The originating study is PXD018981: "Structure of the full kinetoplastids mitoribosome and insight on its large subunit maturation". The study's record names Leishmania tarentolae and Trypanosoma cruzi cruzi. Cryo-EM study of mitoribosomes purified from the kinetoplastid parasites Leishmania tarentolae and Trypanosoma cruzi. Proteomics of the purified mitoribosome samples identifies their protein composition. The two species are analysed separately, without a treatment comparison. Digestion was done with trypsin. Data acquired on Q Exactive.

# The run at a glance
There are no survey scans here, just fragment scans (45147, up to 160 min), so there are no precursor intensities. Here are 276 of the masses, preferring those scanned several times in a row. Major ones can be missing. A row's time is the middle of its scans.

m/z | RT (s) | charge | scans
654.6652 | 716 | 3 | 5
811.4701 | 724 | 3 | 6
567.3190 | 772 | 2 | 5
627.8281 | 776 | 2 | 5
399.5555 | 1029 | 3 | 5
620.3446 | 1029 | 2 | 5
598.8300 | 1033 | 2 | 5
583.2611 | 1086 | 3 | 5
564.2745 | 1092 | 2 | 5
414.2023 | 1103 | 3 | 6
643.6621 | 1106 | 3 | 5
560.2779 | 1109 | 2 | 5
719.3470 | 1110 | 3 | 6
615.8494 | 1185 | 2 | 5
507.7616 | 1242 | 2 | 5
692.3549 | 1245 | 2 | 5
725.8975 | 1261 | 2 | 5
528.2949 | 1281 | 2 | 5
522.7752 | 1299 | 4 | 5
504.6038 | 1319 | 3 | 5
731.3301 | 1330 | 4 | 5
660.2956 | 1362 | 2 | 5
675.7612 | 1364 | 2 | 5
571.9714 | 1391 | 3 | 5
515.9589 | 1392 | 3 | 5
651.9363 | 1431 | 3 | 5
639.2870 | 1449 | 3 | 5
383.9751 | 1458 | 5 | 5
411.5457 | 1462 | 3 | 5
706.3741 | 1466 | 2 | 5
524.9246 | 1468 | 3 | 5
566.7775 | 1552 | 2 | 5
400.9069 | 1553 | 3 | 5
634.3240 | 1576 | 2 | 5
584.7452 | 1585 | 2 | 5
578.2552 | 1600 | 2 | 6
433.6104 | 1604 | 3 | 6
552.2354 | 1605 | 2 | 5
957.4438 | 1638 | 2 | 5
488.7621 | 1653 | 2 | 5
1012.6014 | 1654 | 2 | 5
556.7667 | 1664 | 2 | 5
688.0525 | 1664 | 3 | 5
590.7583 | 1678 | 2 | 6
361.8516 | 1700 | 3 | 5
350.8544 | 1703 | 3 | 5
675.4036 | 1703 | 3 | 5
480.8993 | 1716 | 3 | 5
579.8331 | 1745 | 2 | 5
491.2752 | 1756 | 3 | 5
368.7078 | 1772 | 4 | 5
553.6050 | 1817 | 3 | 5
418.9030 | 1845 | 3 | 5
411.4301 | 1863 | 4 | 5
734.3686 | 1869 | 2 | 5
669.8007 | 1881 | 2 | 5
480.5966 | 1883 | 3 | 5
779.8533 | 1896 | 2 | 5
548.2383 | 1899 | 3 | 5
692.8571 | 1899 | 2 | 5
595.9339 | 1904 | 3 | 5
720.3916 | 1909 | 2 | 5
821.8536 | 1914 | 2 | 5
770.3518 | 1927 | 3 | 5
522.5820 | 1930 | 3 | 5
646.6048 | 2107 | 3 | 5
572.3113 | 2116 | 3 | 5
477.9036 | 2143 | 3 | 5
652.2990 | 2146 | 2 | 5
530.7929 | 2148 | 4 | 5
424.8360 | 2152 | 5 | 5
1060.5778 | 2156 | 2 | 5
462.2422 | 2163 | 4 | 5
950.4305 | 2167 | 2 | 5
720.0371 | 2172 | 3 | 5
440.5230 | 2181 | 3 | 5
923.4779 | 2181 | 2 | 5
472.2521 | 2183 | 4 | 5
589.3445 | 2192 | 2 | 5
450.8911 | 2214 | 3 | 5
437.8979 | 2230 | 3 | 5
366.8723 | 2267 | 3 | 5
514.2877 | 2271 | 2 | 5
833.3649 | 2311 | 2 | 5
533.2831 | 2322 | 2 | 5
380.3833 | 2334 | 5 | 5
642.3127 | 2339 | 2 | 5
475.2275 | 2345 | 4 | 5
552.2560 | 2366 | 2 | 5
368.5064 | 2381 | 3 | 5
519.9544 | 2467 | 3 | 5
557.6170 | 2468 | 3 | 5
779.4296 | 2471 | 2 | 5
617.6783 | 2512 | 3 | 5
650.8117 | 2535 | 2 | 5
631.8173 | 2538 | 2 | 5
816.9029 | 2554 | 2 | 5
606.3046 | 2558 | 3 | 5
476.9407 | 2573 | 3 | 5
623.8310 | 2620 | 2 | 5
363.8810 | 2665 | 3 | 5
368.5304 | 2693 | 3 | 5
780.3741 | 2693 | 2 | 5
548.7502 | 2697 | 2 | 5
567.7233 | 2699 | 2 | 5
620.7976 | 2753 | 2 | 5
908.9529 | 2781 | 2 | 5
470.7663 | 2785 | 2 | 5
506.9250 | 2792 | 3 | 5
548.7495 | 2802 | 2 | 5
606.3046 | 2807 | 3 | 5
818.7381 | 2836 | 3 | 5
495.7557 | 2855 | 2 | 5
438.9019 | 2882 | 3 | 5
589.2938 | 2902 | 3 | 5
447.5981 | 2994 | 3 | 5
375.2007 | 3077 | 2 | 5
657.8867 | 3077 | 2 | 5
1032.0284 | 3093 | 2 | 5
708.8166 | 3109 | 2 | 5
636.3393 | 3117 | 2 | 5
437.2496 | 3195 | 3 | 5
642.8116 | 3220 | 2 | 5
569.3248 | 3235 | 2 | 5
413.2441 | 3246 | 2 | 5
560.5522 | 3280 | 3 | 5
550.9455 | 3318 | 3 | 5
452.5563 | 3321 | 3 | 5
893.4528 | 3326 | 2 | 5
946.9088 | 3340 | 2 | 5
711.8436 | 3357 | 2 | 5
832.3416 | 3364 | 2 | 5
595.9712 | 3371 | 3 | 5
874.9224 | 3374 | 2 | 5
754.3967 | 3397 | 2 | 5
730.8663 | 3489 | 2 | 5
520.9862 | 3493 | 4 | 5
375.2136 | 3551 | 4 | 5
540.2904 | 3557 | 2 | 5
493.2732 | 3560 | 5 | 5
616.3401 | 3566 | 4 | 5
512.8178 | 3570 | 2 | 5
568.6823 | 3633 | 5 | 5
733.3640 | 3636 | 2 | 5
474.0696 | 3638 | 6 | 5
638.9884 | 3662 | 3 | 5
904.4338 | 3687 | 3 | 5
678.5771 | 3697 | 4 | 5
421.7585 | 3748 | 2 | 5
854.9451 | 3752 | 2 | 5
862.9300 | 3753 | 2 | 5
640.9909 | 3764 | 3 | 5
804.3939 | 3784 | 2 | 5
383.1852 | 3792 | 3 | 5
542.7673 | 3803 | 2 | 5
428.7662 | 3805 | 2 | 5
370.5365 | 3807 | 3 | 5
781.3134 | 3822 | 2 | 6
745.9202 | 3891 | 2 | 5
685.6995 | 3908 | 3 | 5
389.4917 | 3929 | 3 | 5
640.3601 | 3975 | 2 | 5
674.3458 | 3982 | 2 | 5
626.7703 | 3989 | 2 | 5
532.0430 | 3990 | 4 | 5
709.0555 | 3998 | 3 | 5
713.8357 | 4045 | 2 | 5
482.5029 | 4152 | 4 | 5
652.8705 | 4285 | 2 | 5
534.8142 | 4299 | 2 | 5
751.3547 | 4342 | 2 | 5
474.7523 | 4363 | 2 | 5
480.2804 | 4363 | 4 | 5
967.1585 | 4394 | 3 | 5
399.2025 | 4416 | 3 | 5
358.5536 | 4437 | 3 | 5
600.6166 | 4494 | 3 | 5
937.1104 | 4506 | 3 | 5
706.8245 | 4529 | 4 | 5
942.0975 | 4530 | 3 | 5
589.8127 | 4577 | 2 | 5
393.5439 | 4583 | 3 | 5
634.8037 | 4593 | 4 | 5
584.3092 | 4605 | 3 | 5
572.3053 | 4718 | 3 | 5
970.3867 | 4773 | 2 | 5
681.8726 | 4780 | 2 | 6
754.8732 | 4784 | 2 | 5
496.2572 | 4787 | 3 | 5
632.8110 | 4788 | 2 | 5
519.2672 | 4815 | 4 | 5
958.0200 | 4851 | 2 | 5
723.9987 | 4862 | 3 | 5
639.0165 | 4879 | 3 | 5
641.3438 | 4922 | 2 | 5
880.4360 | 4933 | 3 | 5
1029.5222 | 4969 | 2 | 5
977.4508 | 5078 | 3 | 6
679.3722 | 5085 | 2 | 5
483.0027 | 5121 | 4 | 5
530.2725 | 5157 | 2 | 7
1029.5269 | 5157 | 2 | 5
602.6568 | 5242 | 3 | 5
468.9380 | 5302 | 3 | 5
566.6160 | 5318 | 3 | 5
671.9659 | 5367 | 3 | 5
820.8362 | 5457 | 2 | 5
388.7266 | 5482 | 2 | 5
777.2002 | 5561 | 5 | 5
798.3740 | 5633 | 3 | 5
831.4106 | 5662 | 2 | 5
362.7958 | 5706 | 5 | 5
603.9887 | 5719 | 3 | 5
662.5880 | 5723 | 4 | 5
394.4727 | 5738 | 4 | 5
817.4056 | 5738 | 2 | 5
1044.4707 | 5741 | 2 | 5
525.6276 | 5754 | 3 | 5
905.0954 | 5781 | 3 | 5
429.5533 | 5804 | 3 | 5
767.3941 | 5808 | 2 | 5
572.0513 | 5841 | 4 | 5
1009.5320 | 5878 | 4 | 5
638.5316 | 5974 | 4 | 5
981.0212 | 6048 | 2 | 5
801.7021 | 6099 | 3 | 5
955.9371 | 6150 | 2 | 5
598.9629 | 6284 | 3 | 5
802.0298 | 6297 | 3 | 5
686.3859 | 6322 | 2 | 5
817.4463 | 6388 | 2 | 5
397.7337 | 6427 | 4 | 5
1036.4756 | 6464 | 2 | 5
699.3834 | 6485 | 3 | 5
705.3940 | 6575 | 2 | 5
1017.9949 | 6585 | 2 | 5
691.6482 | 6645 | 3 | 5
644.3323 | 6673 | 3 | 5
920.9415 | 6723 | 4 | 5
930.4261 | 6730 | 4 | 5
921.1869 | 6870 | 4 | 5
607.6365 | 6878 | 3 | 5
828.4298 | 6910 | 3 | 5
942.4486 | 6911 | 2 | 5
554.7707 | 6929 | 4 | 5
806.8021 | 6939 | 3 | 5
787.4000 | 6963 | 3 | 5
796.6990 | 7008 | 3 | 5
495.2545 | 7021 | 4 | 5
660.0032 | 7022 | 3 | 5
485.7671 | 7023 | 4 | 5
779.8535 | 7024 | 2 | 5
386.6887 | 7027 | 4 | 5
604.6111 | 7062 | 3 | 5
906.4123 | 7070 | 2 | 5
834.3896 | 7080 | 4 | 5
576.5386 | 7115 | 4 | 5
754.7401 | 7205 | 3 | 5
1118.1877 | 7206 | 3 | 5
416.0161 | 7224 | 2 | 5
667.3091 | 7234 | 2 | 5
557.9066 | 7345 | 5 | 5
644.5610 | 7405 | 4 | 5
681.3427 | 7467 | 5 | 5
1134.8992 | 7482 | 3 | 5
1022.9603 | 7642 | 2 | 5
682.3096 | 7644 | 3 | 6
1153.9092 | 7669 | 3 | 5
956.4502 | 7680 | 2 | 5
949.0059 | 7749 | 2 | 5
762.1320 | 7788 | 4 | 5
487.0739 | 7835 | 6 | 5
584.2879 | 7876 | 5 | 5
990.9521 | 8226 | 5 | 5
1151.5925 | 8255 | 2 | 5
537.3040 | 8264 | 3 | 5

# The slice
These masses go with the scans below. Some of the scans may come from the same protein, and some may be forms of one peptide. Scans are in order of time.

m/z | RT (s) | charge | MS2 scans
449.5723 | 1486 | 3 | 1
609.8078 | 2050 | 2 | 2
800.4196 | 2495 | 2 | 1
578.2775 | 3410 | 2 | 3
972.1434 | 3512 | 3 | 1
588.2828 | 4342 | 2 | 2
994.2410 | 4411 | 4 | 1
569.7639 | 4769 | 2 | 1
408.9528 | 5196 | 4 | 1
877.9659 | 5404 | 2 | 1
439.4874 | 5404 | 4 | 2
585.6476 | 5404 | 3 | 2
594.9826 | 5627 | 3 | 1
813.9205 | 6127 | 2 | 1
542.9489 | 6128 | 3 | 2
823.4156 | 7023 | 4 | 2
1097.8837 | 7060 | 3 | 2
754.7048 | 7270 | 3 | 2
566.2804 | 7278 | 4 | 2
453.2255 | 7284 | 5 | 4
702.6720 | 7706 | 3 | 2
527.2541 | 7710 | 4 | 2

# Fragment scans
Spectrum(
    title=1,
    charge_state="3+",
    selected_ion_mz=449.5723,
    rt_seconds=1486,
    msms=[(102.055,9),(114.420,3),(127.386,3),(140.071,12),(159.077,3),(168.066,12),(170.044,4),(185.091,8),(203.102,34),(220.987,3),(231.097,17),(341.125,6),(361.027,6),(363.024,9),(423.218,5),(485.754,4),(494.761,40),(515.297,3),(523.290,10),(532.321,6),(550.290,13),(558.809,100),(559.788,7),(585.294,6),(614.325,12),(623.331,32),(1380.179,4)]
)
Peptide matches:
1. TEAERLDATGRK (confidence 0.90)
Explained peaks:
* 532.321 = y5
* 523.290 = y9^2
* 558.809 = y10^2
* 623.331 = y11^2
* 231.097 = b2
* 515.297 = y5-17
* 550.290 = y10-17^2
* 614.325 = y11-18^2
* 203.102 = a2
* 159.077 = internal TG
* 102.055 = imm. E

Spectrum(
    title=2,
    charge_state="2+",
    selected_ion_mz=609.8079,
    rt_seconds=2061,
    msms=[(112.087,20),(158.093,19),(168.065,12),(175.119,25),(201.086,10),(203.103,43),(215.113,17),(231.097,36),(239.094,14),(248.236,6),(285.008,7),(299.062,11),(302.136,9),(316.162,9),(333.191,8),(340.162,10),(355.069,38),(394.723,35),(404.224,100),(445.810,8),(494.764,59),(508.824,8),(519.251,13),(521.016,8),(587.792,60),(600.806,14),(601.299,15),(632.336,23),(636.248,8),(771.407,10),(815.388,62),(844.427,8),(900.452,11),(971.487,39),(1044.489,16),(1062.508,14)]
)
Relative to scan 1, the neutral mass is about 128.09 Da lighter. The peaks in common include scan 1's b2. Moved by the same mass, divided by the ion's charge: scan 1's y5 to 404.224 (y4 here), y10^2 to 494.764 (y9^2 here).
Peptide matches:
1. TEAERLDATGR (confidence 0.99)
Explained peaks:
* 175.119 = y1
* 333.191 = y3
* 404.224 = y4
* 519.251 = y5
* 632.336 = y6
* 394.723 = y7^2
* 494.764 = y9^2
* 231.097 = b2
* 302.136 = b3
* 815.388 = b7
* 1044.489 = b10
* 158.093 = y1-17
* 215.113 = y2-17
* 316.162 = y3-17
* 771.407 = y7-17
* 900.452 = y8-17
* 971.487 = y9-17
* 203.103 = a2
* 600.806 = precursor-18^2
* 601.299 = precursor-17^2
* 201.086 = internal EA
* 112.087 = imm. R-17

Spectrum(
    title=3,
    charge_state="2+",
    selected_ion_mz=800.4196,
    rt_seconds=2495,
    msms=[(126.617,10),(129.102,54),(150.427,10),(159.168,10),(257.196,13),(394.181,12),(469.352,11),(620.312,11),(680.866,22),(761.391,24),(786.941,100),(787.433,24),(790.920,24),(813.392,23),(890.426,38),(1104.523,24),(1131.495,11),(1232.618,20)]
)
Peptide matches: none found

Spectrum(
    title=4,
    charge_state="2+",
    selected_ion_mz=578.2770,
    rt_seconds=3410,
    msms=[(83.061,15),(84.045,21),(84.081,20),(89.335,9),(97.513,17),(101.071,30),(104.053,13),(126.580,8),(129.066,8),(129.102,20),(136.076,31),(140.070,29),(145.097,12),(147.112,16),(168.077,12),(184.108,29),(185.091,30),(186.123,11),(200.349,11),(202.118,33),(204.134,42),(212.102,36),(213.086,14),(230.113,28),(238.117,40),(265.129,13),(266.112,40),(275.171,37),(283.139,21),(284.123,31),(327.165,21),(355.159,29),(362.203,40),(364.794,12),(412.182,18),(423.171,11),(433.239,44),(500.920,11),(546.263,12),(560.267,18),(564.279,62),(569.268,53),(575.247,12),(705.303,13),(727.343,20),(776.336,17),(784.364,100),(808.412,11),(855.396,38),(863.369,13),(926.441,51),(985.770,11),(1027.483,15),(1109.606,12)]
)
Peptide matches:
1. QTAAGYMASAGK (confidence 0.99)
Explained peaks:
* 147.112 = y1
* 204.134 = y2
* 275.171 = y3
* 362.203 = y4
* 433.239 = y5
* 564.279 = y6
* 727.343 = y7
* 784.364 = y8
* 855.396 = y9
* 926.441 = y10
* 1027.483 = y11
* 230.113 = b2
* 129.102 = y1-18
* 186.123 = y2-18
* 546.263 = y6-18
* 212.102 = b2-18
* 213.086 = b2-17
* 283.139 = b3-18
* 284.123 = b3-17
* 355.159 = b4-17
* 412.182 = b5-17
* 575.247 = b6-17
* 705.303 = b7-18
* 776.336 = b8-18
* 863.369 = b9-18
* 101.071 = a1
* 202.118 = a2
* 569.268 = precursor-18^2
* 129.066 = internal AG
* 423.171 = internal AGYM
* 84.045 = imm. Q-17
* 84.081 = imm. K-17
* 104.053 = imm. M
* 136.076 = imm. Y

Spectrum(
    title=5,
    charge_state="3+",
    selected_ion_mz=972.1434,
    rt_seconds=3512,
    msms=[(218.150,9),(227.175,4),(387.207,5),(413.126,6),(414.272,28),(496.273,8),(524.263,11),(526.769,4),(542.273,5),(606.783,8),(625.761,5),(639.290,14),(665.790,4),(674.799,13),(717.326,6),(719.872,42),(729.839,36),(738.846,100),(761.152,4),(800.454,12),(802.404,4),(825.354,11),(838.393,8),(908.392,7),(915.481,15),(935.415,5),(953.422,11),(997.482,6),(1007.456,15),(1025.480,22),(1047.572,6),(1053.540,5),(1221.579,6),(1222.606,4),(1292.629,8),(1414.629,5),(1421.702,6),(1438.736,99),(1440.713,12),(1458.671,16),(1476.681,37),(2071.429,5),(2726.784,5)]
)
Peptide matches: no confident match

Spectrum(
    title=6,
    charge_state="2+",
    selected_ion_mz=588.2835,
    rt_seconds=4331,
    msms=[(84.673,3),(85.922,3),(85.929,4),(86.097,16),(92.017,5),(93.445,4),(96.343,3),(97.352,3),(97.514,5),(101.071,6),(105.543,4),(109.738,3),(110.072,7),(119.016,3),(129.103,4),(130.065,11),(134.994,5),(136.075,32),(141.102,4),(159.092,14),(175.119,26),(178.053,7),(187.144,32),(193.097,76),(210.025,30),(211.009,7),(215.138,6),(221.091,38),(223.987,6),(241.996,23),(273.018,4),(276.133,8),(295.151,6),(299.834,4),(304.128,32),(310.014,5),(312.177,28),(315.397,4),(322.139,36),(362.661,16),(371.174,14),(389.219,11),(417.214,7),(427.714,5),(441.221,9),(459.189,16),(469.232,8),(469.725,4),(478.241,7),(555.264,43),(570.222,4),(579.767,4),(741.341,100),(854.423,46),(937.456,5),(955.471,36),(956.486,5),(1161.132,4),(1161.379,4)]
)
Peptide matches:
1. GYTLWNEHR (confidence 0.99)
Explained peaks:
* 175.119 = y1
* 312.177 = y2
* 441.221 = y3
* 555.264 = y4
* 741.341 = y5
* 371.174 = y5^2
* 854.423 = y6
* 427.714 = y6^2
* 955.471 = y7
* 478.241 = y7^2
* 221.091 = b2
* 322.139 = b3
* 295.151 = y2-17
* 362.661 = y5-17^2
* 937.456 = y7-18
* 469.232 = y7-18^2
* 469.725 = y7-17^2
* 304.128 = b3-18
* 417.214 = b4-18
* 193.097 = a2
* 579.767 = precursor-17^2
* 187.144 = internal TL-28
* 215.138 = internal TL
* 86.097 = imm. L/I
* 110.072 = imm. H
* 136.075 = imm. Y
* 159.092 = imm. W

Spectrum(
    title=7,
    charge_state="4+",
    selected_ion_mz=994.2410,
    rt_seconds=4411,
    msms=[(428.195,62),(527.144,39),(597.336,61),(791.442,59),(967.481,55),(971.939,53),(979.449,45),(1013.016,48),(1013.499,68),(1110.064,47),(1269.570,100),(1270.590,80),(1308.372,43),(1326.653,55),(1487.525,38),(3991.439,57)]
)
Peptide matches: no peptide assigned

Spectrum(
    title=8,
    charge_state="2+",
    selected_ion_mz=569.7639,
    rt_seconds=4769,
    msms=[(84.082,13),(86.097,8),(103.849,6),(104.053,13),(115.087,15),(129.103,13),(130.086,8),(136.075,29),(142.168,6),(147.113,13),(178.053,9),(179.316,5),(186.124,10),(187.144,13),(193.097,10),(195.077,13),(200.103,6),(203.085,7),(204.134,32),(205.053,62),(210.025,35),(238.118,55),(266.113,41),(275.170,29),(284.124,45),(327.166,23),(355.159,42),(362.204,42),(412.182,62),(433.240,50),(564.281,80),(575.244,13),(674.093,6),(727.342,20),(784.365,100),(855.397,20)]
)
Compared with scan 4, this peptide measures about 17.03 Da lighter. The peaks in common include that scan's y2, y3, y4, y5, y6, y7, y8 and y9.
Peptide matches:
1. (-17.03)-QTAAGYMASAGK (confidence 0.99)
Explained peaks:
* 147.113 = y1
* 204.134 = y2
* 275.170 = y3
* 362.204 = y4
* 433.240 = y5
* 564.281 = y6
* 727.342 = y7
* 784.365 = y8
* 855.397 = y9
* 284.124 = b3
* 355.159 = b4
* 412.182 = b5
* 575.244 = b6
* 129.103 = y1-18
* 130.086 = y1-17
* 186.124 = y2-18
* 195.077 = b2-18
* 266.113 = b3-18
* 327.166 = a4
* 200.103 = internal AAG
* 203.085 = internal MA
* 84.082 = imm. K-17
* 104.053 = imm. M
* 136.075 = imm. Y

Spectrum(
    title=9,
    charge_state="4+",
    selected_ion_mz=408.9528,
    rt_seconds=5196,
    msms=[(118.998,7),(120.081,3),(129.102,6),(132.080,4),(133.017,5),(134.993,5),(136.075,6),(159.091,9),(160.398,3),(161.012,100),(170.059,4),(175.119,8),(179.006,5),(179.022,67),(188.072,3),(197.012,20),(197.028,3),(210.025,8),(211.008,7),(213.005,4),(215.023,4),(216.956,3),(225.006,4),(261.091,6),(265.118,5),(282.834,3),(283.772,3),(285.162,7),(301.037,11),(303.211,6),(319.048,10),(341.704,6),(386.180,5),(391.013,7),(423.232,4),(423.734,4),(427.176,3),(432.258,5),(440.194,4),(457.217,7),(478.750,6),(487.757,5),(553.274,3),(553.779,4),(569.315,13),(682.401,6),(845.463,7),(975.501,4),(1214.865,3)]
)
Peptide matches:
1. WAQAAMEYLHEKR (confidence 0.99)
Explained peaks:
* 175.119 = y1
* 303.211 = y2
* 432.258 = y3
* 569.315 = y4
* 285.162 = y4^2
* 682.401 = y5
* 341.704 = y5^2
* 845.463 = y6
* 423.232 = y6^2
* 487.757 = y7^2
* 553.274 = y8^2
* 386.180 = b3
* 457.217 = b4
* 478.750 = y7-18^2
* 440.194 = b4-17
* 136.075 = imm. Y
* 159.091 = imm. W
* 553.779 = y8^2 M+1

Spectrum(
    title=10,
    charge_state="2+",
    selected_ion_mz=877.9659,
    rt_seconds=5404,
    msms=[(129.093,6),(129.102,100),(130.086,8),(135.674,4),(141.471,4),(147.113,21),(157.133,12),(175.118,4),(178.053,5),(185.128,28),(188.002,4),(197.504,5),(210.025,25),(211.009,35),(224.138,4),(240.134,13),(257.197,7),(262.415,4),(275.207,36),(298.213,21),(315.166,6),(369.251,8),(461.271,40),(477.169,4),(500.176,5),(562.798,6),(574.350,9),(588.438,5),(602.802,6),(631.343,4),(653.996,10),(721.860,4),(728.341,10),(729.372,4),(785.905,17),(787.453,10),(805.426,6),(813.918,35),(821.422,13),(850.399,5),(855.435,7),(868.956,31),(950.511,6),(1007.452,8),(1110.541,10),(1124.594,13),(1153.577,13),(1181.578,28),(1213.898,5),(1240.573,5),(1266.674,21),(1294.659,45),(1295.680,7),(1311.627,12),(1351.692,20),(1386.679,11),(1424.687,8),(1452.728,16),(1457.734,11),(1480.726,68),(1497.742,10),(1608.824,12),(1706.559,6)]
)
Peptide matches:
1. IALAFDRYC(+57.02)AIGEKK (confidence 0.99)
Explained peaks:
* 147.113 = y1
* 275.207 = y2
* 461.271 = y4
* 574.350 = y5
* 805.426 = y7
* 1124.594 = y9
* 562.798 = y9^2
* 1386.679 = y11
* 1457.734 = y12
* 729.372 = y12^2
* 785.905 = y13^2
* 821.422 = y14^2
* 185.128 = b2
* 298.213 = b3
* 369.251 = b4
* 631.343 = b6
* 787.453 = b7
* 950.511 = b8
* 1110.541 = b9
* 1181.578 = b10
* 1294.659 = b11
* 1351.692 = b12
* 1480.726 = b13
* 1608.824 = b14
* 129.102 = y1-18
* 130.086 = y1-17
* 257.197 = y2-18
* 157.133 = a2
* 1153.577 = a10
* 1266.674 = a11
* 1452.728 = a13
* 868.956 = precursor-18^2
* 315.166 = internal GEK

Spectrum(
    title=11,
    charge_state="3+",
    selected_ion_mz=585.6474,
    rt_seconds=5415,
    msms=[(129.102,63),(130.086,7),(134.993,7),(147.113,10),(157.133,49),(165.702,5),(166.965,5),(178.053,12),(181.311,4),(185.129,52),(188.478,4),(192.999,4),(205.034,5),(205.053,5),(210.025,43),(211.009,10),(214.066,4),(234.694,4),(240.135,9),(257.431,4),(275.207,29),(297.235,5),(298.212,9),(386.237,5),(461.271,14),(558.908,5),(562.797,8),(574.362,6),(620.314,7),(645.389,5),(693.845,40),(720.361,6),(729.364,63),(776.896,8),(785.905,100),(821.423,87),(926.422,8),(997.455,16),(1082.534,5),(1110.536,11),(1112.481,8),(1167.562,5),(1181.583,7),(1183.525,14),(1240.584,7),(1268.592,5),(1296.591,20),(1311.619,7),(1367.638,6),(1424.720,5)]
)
Same neutral mass as scan 10, in a different charge state and at about the same time. The peaks in common include scan 10's y1, y2, y4, y5, y9^2, y12^2, y13^2 and y14^2.
Peptide matches:
1. IALAFDRYC(+57.02)AIGEKK (confidence 0.99)
Explained peaks:
* 147.113 = y1
* 275.207 = y2
* 461.271 = y4
* 574.362 = y5
* 645.389 = y6
* 562.797 = y9^2
* 620.314 = y10^2
* 693.845 = y11^2
* 729.364 = y12^2
* 785.905 = y13^2
* 821.423 = y14^2
* 185.129 = b2
* 298.212 = b3
* 1110.536 = b9
* 1181.583 = b10
* 129.102 = y1-18
* 130.086 = y1-17
* 386.237 = y3-18
* 720.361 = y12-18^2
* 776.896 = y13-18^2
* 157.133 = a2

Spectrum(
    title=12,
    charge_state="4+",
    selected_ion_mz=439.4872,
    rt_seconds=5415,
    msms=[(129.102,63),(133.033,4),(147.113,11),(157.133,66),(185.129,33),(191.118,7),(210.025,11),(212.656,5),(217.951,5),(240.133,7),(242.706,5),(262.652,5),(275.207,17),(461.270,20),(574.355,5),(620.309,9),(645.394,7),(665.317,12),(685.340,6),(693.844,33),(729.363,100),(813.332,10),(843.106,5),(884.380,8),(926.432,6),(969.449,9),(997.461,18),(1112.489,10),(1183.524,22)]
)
Same neutral mass as scan 11, at another charge and at about the same time. The peaks in common include scan 11's y1, y2, y4, y5, y6, y10^2, y11^2 and y12^2.
Peptide matches:
1. IALAFDRYC(+57.02)AIGEKK (confidence 0.99)
Explained peaks:
* 147.113 = y1
* 275.207 = y2
* 461.270 = y4
* 574.355 = y5
* 645.394 = y6
* 620.309 = y10^2
* 693.844 = y11^2
* 729.363 = y12^2
* 185.129 = b2
* 129.102 = y1-18
* 157.133 = a2

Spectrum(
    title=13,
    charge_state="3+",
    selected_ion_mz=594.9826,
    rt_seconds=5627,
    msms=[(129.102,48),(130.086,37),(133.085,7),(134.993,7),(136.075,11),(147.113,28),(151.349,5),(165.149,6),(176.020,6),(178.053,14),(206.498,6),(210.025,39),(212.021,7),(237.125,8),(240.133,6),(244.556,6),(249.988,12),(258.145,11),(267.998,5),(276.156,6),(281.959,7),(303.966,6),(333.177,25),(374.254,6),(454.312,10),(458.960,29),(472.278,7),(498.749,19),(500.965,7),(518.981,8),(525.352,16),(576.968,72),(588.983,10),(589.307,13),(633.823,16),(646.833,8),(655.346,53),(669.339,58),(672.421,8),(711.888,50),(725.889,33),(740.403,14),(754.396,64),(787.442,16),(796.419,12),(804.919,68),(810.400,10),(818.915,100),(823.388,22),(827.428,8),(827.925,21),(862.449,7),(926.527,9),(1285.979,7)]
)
Peptide matches:
1. RIALAFDRYC(+57.02)AIGEK (confidence 0.99)
Explained peaks:
* 147.113 = y1
* 276.156 = y2
* 333.177 = y3
* 498.749 = y8^2
* 454.312 = b4
* 525.352 = b5
* 672.421 = b6
* 787.442 = b7
* 472.278 = b8^2
* 633.823 = b10^2
* 669.339 = b11^2
* 725.889 = b12^2
* 754.396 = b13^2
* 818.915 = b14^2
* 129.102 = y1-18
* 130.086 = y1-17
* 258.145 = y2-18
* 804.919 = y14-18^2
* 926.527 = b8-17
* 810.400 = b14-17^2
* 588.983 = precursor-18^3
* 589.307 = precursor-17^3
* 136.075 = imm. Y

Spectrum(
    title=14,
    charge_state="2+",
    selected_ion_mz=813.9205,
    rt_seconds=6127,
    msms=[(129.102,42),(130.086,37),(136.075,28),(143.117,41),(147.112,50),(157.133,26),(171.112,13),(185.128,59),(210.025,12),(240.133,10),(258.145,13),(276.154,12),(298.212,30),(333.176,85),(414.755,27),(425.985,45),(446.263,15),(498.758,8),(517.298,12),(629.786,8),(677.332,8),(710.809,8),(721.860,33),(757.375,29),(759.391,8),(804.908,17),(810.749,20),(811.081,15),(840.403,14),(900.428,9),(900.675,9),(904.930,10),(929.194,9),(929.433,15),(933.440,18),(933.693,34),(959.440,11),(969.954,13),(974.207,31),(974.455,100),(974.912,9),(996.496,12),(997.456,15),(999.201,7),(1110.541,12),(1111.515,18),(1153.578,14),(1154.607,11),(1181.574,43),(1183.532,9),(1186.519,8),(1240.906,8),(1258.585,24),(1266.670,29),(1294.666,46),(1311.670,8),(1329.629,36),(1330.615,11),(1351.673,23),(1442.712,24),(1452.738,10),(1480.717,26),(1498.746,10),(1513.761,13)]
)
Against scan 10, this peptide measures about 128.09 Da lighter. The peaks in common include scan 10's b2, b3, b9, b10, b11, b12, b13 and y1. Moved by the same mass, divided by the ion's charge: scan 10's y4 to 333.176 (y3 here), y5 to 446.263 (y4 here), y7 to 677.332 (y6 here), y9 to 996.496 (y8 here), y9^2 to 498.758 (y8^2 here).
Peptide matches:
1. IALAFDRYC(+57.02)AIGEK (confidence 0.99)
Explained peaks:
* 147.112 = y1
* 276.154 = y2
* 333.176 = y3
* 446.263 = y4
* 517.298 = y5
* 677.332 = y6
* 840.403 = y7
* 996.496 = y8
* 498.758 = y8^2
* 1111.515 = y9
* 1258.585 = y10
* 629.786 = y10^2
* 1329.629 = y11
* 1442.712 = y12
* 721.860 = y12^2
* 1513.761 = y13
* 757.375 = y13^2
* 185.128 = b2
* 298.212 = b3
* 1110.541 = b9
* 1181.574 = b10
* 1294.666 = b11
* 1351.673 = b12
* 1480.717 = b13
* 129.102 = y1-18
* 130.086 = y1-17
* 258.145 = y2-18
* 157.133 = a2
* 1153.578 = a10
* 1266.670 = a11
* 1452.738 = a13
* 804.908 = precursor-18^2
* 143.117 = internal IG-28
* 171.112 = internal IG
* 136.075 = imm. Y

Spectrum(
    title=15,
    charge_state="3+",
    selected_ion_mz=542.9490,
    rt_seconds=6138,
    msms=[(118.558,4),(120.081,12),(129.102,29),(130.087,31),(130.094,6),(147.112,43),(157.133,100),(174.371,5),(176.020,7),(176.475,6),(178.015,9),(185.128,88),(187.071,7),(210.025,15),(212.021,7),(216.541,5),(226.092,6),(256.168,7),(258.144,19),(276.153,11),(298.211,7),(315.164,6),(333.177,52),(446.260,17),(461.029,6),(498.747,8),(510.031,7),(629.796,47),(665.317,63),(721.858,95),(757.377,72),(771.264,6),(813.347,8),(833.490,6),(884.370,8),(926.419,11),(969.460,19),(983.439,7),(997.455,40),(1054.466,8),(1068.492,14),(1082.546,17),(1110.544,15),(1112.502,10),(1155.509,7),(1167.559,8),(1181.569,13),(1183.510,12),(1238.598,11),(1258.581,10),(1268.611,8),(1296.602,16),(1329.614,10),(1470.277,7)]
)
The same neutral mass as scan 14, at another charge and at about the same time. Recurring here: that scan's y3, y4, y8^2, y10, y10^2, y11, y12^2 and y13^2.
Peptide matches:
1. IALAFDRYC(+57.02)AIGEK (confidence 0.99)
Explained peaks:
* 147.112 = y1
* 276.153 = y2
* 333.177 = y3
* 446.260 = y4
* 498.747 = y8^2
* 1258.581 = y10
* 629.796 = y10^2
* 1329.614 = y11
* 665.317 = y11^2
* 721.858 = y12^2
* 757.377 = y13^2
* 185.128 = b2
* 298.211 = b3
* 1110.544 = b9
* 1181.569 = b10
* 129.102 = y1-18
* 130.087 = y1-17
* 258.144 = y2-18
* 315.164 = y3-18
* 157.133 = a2
* 1082.546 = a9
* 187.071 = internal GE
* 120.081 = imm. F

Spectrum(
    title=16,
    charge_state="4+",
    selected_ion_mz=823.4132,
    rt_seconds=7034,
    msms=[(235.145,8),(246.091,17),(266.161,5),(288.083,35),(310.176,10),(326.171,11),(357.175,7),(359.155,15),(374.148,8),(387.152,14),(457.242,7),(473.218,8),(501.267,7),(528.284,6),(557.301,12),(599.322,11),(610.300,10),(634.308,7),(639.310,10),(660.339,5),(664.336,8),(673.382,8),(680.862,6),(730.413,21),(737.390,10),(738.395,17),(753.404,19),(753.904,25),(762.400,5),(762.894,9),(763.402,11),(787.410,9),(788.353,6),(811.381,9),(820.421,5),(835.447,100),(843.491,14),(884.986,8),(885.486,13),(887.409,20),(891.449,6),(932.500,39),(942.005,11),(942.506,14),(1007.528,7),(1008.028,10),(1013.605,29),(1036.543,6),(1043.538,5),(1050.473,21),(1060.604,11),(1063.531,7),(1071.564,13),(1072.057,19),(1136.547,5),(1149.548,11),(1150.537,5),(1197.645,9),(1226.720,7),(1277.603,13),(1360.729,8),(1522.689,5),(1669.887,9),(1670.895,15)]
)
Peptide matches:
1. N(+0.98)GDVGTDKVYVGAMNVPVEFHKPHVAAFYK (confidence 0.95)
Explained peaks:
* 310.176 = y2
* 457.242 = y3
* 528.284 = y4
* 599.322 = y5
* 835.447 = y7
* 932.500 = y8
* 1060.604 = y9
* 1197.645 = y10
* 737.390 = y12^2
* 1669.887 = y14
* 557.301 = y14^3
* 884.986 = y15^2
* 942.005 = y16^2
* 1007.528 = y17^2
* 1071.564 = y19^2
* 288.083 = b3
* 387.152 = b4
* 788.353 = b8
* 887.409 = b9
* 1050.473 = b10
* 1149.548 = b11
* 1277.603 = b13
* 639.310 = b13^2
* 1522.689 = b15
* 811.381 = b16^2
* 359.155 = a4
* 246.091 = internal MN
* 266.161 = internal HK
* 326.171 = internal PVE
* 374.148 = internal GAMN
* 610.300 = internal PVEFH
* 738.395 = internal PVEFHK
* 885.486 = y15^2 M+1
* 942.506 = y16^2 M+1
* 1008.028 = y17^2 M+1
* 1072.057 = y19^2 M+1
* 1670.895 = y14 M+1

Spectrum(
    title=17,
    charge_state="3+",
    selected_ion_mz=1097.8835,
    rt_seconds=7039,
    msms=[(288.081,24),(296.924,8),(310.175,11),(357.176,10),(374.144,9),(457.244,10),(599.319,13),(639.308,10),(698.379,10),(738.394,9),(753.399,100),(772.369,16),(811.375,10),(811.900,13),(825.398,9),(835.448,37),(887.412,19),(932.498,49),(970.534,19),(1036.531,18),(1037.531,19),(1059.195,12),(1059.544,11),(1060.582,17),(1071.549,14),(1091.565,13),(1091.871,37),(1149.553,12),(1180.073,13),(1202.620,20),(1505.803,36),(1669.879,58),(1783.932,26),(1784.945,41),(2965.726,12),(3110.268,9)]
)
Peptide matches:
1. N(+0.98)GDVGTDKVYVGAMNVPVEFHKPHVAAFYK isolated at M+1 (confidence 0.90)
Explained peaks:
* 310.175 = y2
* 457.244 = y3
* 599.319 = y5
* 698.379 = y6
* 835.448 = y7
* 932.498 = y8
* 1060.582 = y9
* 1669.879 = y14
* 1071.549 = y19^2
* 1202.620 = y21^2
* 288.081 = b3
* 887.412 = b9
* 1149.553 = b11
* 639.308 = b13^2
* 811.375 = b16^2
* 1180.073 = b22^2
* 1091.871 = precursor-17^3
* 738.394 = internal PVEFHK

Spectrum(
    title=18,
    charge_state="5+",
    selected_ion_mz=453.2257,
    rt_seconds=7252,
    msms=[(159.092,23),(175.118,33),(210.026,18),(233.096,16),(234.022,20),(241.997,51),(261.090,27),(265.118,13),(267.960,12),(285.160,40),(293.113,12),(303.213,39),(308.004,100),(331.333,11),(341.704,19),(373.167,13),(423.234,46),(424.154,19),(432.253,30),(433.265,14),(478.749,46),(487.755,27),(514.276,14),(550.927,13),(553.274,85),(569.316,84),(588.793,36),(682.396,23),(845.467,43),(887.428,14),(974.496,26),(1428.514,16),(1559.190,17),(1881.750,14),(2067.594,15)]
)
Against scan 9, the neutral mass is about 629.31 Da heavier. Shared peaks include scan 9's y4, y4^2, y5, y5^2, y6, y6^2, y7^2 and y8^2.
Peptide matches:
1. VGSEEKWAQAAMEYLHEKR (confidence 0.99)
Explained peaks:
* 175.118 = y1
* 303.213 = y2
* 432.253 = y3
* 569.316 = y4
* 285.160 = y4^2
* 682.396 = y5
* 341.704 = y5^2
* 845.467 = y6
* 423.234 = y6^2
* 974.496 = y7
* 487.755 = y7^2
* 553.274 = y8^2
* 588.793 = y9^2
* 373.167 = b4
* 887.428 = b8
* 478.749 = y7-18^2
* 233.096 = internal ME-28
* 261.090 = internal ME
* 265.118 = internal EY-28
* 293.113 = internal EY
* 424.154 = internal MEY
* 514.276 = internal KWAQ
* 159.092 = imm. W

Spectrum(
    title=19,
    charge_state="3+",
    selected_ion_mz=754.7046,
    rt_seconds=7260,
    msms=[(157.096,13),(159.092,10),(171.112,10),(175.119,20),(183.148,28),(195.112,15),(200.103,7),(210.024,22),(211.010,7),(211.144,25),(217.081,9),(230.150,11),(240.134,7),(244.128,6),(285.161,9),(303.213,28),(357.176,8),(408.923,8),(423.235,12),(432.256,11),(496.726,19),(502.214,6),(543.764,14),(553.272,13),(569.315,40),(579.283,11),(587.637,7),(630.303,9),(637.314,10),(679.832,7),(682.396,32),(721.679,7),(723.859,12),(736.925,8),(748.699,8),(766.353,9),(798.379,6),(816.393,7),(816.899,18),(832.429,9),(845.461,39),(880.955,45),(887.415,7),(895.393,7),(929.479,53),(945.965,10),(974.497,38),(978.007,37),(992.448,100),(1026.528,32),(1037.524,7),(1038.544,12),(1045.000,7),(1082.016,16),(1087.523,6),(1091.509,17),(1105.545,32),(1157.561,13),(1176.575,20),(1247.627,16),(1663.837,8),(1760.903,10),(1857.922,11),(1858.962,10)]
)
The same neutral mass as scan 18, in a different charge state and at about the same time. Recurring here: that scan's y3, y4, y4^2, y5, y6, y6^2, y7 and y8^2.
Peptide matches:
1. VGSEEKWAQAAMEYLHEKR (confidence 0.99)
Explained peaks:
* 175.119 = y1
* 303.213 = y2
* 432.256 = y3
* 569.315 = y4
* 285.161 = y4^2
* 682.396 = y5
* 845.461 = y6
* 423.235 = y6^2
* 974.497 = y7
* 1105.545 = y8
* 553.272 = y8^2
* 1176.575 = y9
* 1247.627 = y10
* 723.859 = y12^2
* 816.899 = y13^2
* 1760.903 = y14
* 880.955 = y14^2
* 1082.016 = y18^2
* 721.679 = y18^3
* 157.096 = b2
* 244.128 = b3
* 502.214 = b5
* 630.303 = b6
* 816.393 = b7
* 887.415 = b8
* 543.764 = b10^2
* 1157.561 = b11
* 579.283 = b11^2
* 1087.523 = y8-18
* 679.832 = y11-17^2
* 1045.000 = y17-17^2
* 798.379 = b7-18
* 748.699 = precursor-18^3
* 200.103 = internal AQ
* 217.081 = internal SE
* 159.092 = imm. W
Likely interfering peptide: IPPPPPPVFTKVPEEAYMPR, charge 3, m/z 754.74; its peaks: b2 211.144, y5 637.314, y6 766.353, y7 895.393, y8 992.448

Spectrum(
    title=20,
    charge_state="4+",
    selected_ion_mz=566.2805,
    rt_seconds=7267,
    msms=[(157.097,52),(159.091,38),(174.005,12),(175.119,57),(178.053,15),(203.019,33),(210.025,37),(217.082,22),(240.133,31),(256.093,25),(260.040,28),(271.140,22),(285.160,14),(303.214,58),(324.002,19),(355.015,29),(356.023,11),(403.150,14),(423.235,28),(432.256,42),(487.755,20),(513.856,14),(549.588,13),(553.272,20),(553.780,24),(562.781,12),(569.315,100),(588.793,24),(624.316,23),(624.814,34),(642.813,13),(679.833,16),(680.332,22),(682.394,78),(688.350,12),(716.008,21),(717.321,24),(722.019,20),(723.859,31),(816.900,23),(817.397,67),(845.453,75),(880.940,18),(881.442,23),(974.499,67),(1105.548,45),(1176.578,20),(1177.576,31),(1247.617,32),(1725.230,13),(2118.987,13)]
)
Same neutral mass as scan 18, at another charge and at about the same time. Recurring here: that scan's y4^2, y5, y6, y6^2, y7, y7^2, y8^2 and y9^2.
Peptide matches:
1. VGSEEKWAQAAMEYLHEKR (confidence 0.99)
Explained peaks:
* 175.119 = y1
* 303.214 = y2
* 432.256 = y3
* 569.315 = y4
* 285.160 = y4^2
* 682.394 = y5
* 845.453 = y6
* 423.235 = y6^2
* 974.499 = y7
* 487.755 = y7^2
* 1105.548 = y8
* 553.272 = y8^2
* 1176.578 = y9
* 588.793 = y9^2
* 1247.617 = y10
* 624.316 = y10^2
* 688.350 = y11^2
* 723.859 = y12^2
* 816.900 = y13^2
* 880.940 = y14^2
* 157.097 = b2
* 679.833 = y11-17^2
* 217.082 = internal SE
* 271.140 = internal AQA
* 159.091 = imm. W
* 624.814 = y10^2 M+1
* 680.332 = y11-17^2 M+1
* 881.442 = y14^2 M+1

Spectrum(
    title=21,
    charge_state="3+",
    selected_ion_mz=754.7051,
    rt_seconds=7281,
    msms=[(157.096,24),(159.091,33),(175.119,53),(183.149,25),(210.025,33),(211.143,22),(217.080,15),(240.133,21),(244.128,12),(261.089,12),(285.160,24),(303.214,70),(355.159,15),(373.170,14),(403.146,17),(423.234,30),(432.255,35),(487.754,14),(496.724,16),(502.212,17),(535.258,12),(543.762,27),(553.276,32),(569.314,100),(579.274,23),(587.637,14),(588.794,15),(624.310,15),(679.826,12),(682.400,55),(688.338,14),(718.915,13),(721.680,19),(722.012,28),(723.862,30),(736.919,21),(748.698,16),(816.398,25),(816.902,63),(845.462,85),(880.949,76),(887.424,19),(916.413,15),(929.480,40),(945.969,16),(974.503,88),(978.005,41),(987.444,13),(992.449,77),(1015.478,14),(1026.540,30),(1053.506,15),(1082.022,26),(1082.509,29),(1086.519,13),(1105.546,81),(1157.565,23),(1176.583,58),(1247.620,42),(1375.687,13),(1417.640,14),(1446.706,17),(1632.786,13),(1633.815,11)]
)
The same neutral mass as scan 20, at another charge and at about the same time. The peaks in common include scan 20's y9, y9^2, y10, y10^2, y11^2, y12^2, y13^2 and y14^2.
Peptide matches:
1. VGSEEKWAQAAMEYLHEKR (confidence 0.99)
Explained peaks:
* 175.119 = y1
* 303.214 = y2
* 432.255 = y3
* 569.314 = y4
* 285.160 = y4^2
* 682.400 = y5
* 845.462 = y6
* 423.234 = y6^2
* 974.503 = y7
* 487.754 = y7^2
* 1105.546 = y8
* 553.276 = y8^2
* 1176.583 = y9
* 588.794 = y9^2
* 1247.620 = y10
* 624.310 = y10^2
* 1375.687 = y11
* 688.338 = y11^2
* 1446.706 = y12
* 723.862 = y12^2
* 1632.786 = y13
* 816.902 = y13^2
* 880.949 = y14^2
* 1053.506 = y17^2
* 1082.022 = y18^2
* 721.680 = y18^3
* 157.096 = b2
* 244.128 = b3
* 373.170 = b4
* 502.212 = b5
* 816.398 = b7
* 887.424 = b8
* 1015.478 = b9
* 1086.519 = b10
* 543.762 = b10^2
* 1157.565 = b11
* 579.274 = b11^2
* 1417.640 = b13
* 679.826 = y11-17^2
* 355.159 = b4-18
* 535.258 = b10-17^2
* 748.698 = precursor-18^3
* 217.080 = internal SE
* 261.089 = internal ME
* 403.146 = internal GSEE
* 159.091 = imm. W
* 722.012 = y18^3 M+1

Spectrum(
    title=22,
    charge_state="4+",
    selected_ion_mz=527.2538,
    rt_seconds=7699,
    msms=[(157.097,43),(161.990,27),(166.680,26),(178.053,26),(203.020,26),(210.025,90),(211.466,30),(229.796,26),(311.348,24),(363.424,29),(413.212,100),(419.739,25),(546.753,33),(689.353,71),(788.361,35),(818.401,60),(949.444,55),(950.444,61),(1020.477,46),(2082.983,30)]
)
Compared with scan 19, the neutral mass is about 156.11 Da lighter. Shared peaks include scan 19's b2. Shifted by that mass: that scan's y4 to 413.212 (y3 here), y6 to 689.353 (y5 here), y7 to 818.401 (y6 here), y8 to 949.444 (y7 here), y9 to 1020.477 (y8 here).
Peptide matches:
1. VGSEEKWAQAAMEYLHEK (confidence 0.90)
Explained peaks:
* 413.212 = y3
* 689.353 = y5
* 818.401 = y6
* 949.444 = y7
* 1020.477 = y8
* 157.097 = b2
* 950.444 = y7 M+1

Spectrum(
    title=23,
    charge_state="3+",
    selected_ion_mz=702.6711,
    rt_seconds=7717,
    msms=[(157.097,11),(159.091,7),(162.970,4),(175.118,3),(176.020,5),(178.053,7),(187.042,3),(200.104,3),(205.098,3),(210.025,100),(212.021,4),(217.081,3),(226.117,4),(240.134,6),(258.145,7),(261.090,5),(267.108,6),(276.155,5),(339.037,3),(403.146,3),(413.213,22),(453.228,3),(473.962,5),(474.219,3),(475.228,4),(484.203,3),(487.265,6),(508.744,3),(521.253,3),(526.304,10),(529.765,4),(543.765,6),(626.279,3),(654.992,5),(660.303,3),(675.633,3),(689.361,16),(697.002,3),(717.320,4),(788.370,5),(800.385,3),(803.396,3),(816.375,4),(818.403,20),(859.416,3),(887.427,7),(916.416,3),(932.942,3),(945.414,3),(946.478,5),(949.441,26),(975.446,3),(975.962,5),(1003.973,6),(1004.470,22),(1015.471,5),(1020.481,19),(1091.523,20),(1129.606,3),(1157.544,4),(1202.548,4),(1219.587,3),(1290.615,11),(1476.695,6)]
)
The same neutral mass as scan 22, at another charge and at about the same time. The peaks in common include scan 22's b2, y3, y5, y6, y7 and y8.
Peptide matches:
1. VGSEEKWAQAAMEYLHEK (confidence 0.99)
Explained peaks:
* 276.155 = y2
* 413.213 = y3
* 526.304 = y4
* 689.361 = y5
* 818.403 = y6
* 949.441 = y7
* 475.228 = y7^2
* 1020.481 = y8
* 1091.523 = y9
* 1219.587 = y10
* 1290.615 = y11
* 1476.695 = y12
* 975.446 = y16^2
* 1003.973 = y17^2
* 157.097 = b2
* 816.375 = b7
* 887.427 = b8
* 1015.471 = b9
* 543.765 = b10^2
* 1157.544 = b11
* 258.145 = y2-18
* 800.385 = y6-18
* 1202.548 = y10-17
* 226.117 = b3-18
* 484.203 = b5-18
* 697.002 = precursor-17^3
* 200.104 = internal AQ
* 217.081 = internal SE
* 261.090 = internal ME
* 267.108 = internal HE
* 403.146 = internal GSEE
* 474.219 = internal SEEK
* 159.091 = imm. W

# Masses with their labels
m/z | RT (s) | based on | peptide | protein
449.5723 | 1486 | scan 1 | TEAERLDATGRK | Uncharacterized protein (A0A640KTJ7)
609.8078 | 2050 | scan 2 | TEAERLDATGR | Uncharacterized protein (A0A640KTJ7)
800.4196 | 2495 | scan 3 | no label | -
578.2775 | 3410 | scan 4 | QTAAGYMASAGK | Uncharacterized protein (A0A2V2WSF1)
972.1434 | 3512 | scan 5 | no label | -
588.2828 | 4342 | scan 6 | GYTLWNEHR | Large ribosomal subunit protein uL3m (A0A640KS05)
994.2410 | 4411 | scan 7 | no label | -
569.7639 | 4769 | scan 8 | (-17.03)-QTAAGYMASAGK | Uncharacterized protein (A0A2V2WSF1)
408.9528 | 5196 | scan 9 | WAQAAMEYLHEKR | Uncharacterized protein (A0A2V2WSF1)
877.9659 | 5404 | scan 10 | IALAFDRYC(+57.02)AIGEKK | Uncharacterized protein (A0A2V2WSF1)
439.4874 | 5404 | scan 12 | IALAFDRYC(+57.02)AIGEKK | Uncharacterized protein (A0A2V2WSF1)
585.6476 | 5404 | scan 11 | IALAFDRYC(+57.02)AIGEKK | Uncharacterized protein (A0A2V2WSF1)
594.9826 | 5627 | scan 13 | RIALAFDRYC(+57.02)AIGEK | Uncharacterized protein (A0A2V2WSF1)
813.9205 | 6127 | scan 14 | IALAFDRYC(+57.02)AIGEK | Uncharacterized protein (A0A2V2WSF1)
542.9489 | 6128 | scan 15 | IALAFDRYC(+57.02)AIGEK | Uncharacterized protein (A0A2V2WSF1)
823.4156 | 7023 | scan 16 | N(+0.98)GDVGTDKVYVGAMNVPVEFHKPHVAAFYK | Large ribosomal subunit protein uL3m (A0A640KS05)
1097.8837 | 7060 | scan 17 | N(+0.98)GDVGTDKVYVGAMNVPVEFHKPHVAAFYK isolated at M+1 | Large ribosomal subunit protein uL3m (A0A640KS05)
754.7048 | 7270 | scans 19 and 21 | VGSEEKWAQAAMEYLHEKR | Uncharacterized protein (A0A2V2WSF1)
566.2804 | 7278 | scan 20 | VGSEEKWAQAAMEYLHEKR | Uncharacterized protein (A0A2V2WSF1)
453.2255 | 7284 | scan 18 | VGSEEKWAQAAMEYLHEKR | Uncharacterized protein (A0A2V2WSF1)
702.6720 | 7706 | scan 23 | VGSEEKWAQAAMEYLHEK | Uncharacterized protein (A0A2V2WSF1)
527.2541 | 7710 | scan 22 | VGSEEKWAQAAMEYLHEK | Uncharacterized protein (A0A2V2WSF1)

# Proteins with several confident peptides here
- Scans 1 and 2: 2 peptides of Uncharacterized protein (LtaPh_3427800, A0A640KTJ7, Leishmania tarentolae). These scans cover residues 56-67 of its 118 residues.
- Scans 4, 8, 9, 10, 11, 12, 13, 14, 15, 18, 19, 20, 21, 22 and 23: 7 peptides of Uncharacterized protein (C3747_58g16, A0A2V2WSF1, Trypanosoma cruzi). These scans cover residues 17-47 and 64-79 of its 287 residues.
- Scans 6, 16 and 17: 2 peptides of Large ribosomal subunit protein uL3m (LtaPh_2900300, A0A640KS05, Leishmania tarentolae). These scans cover residues 170-199 and 340-348 of its 467 residues.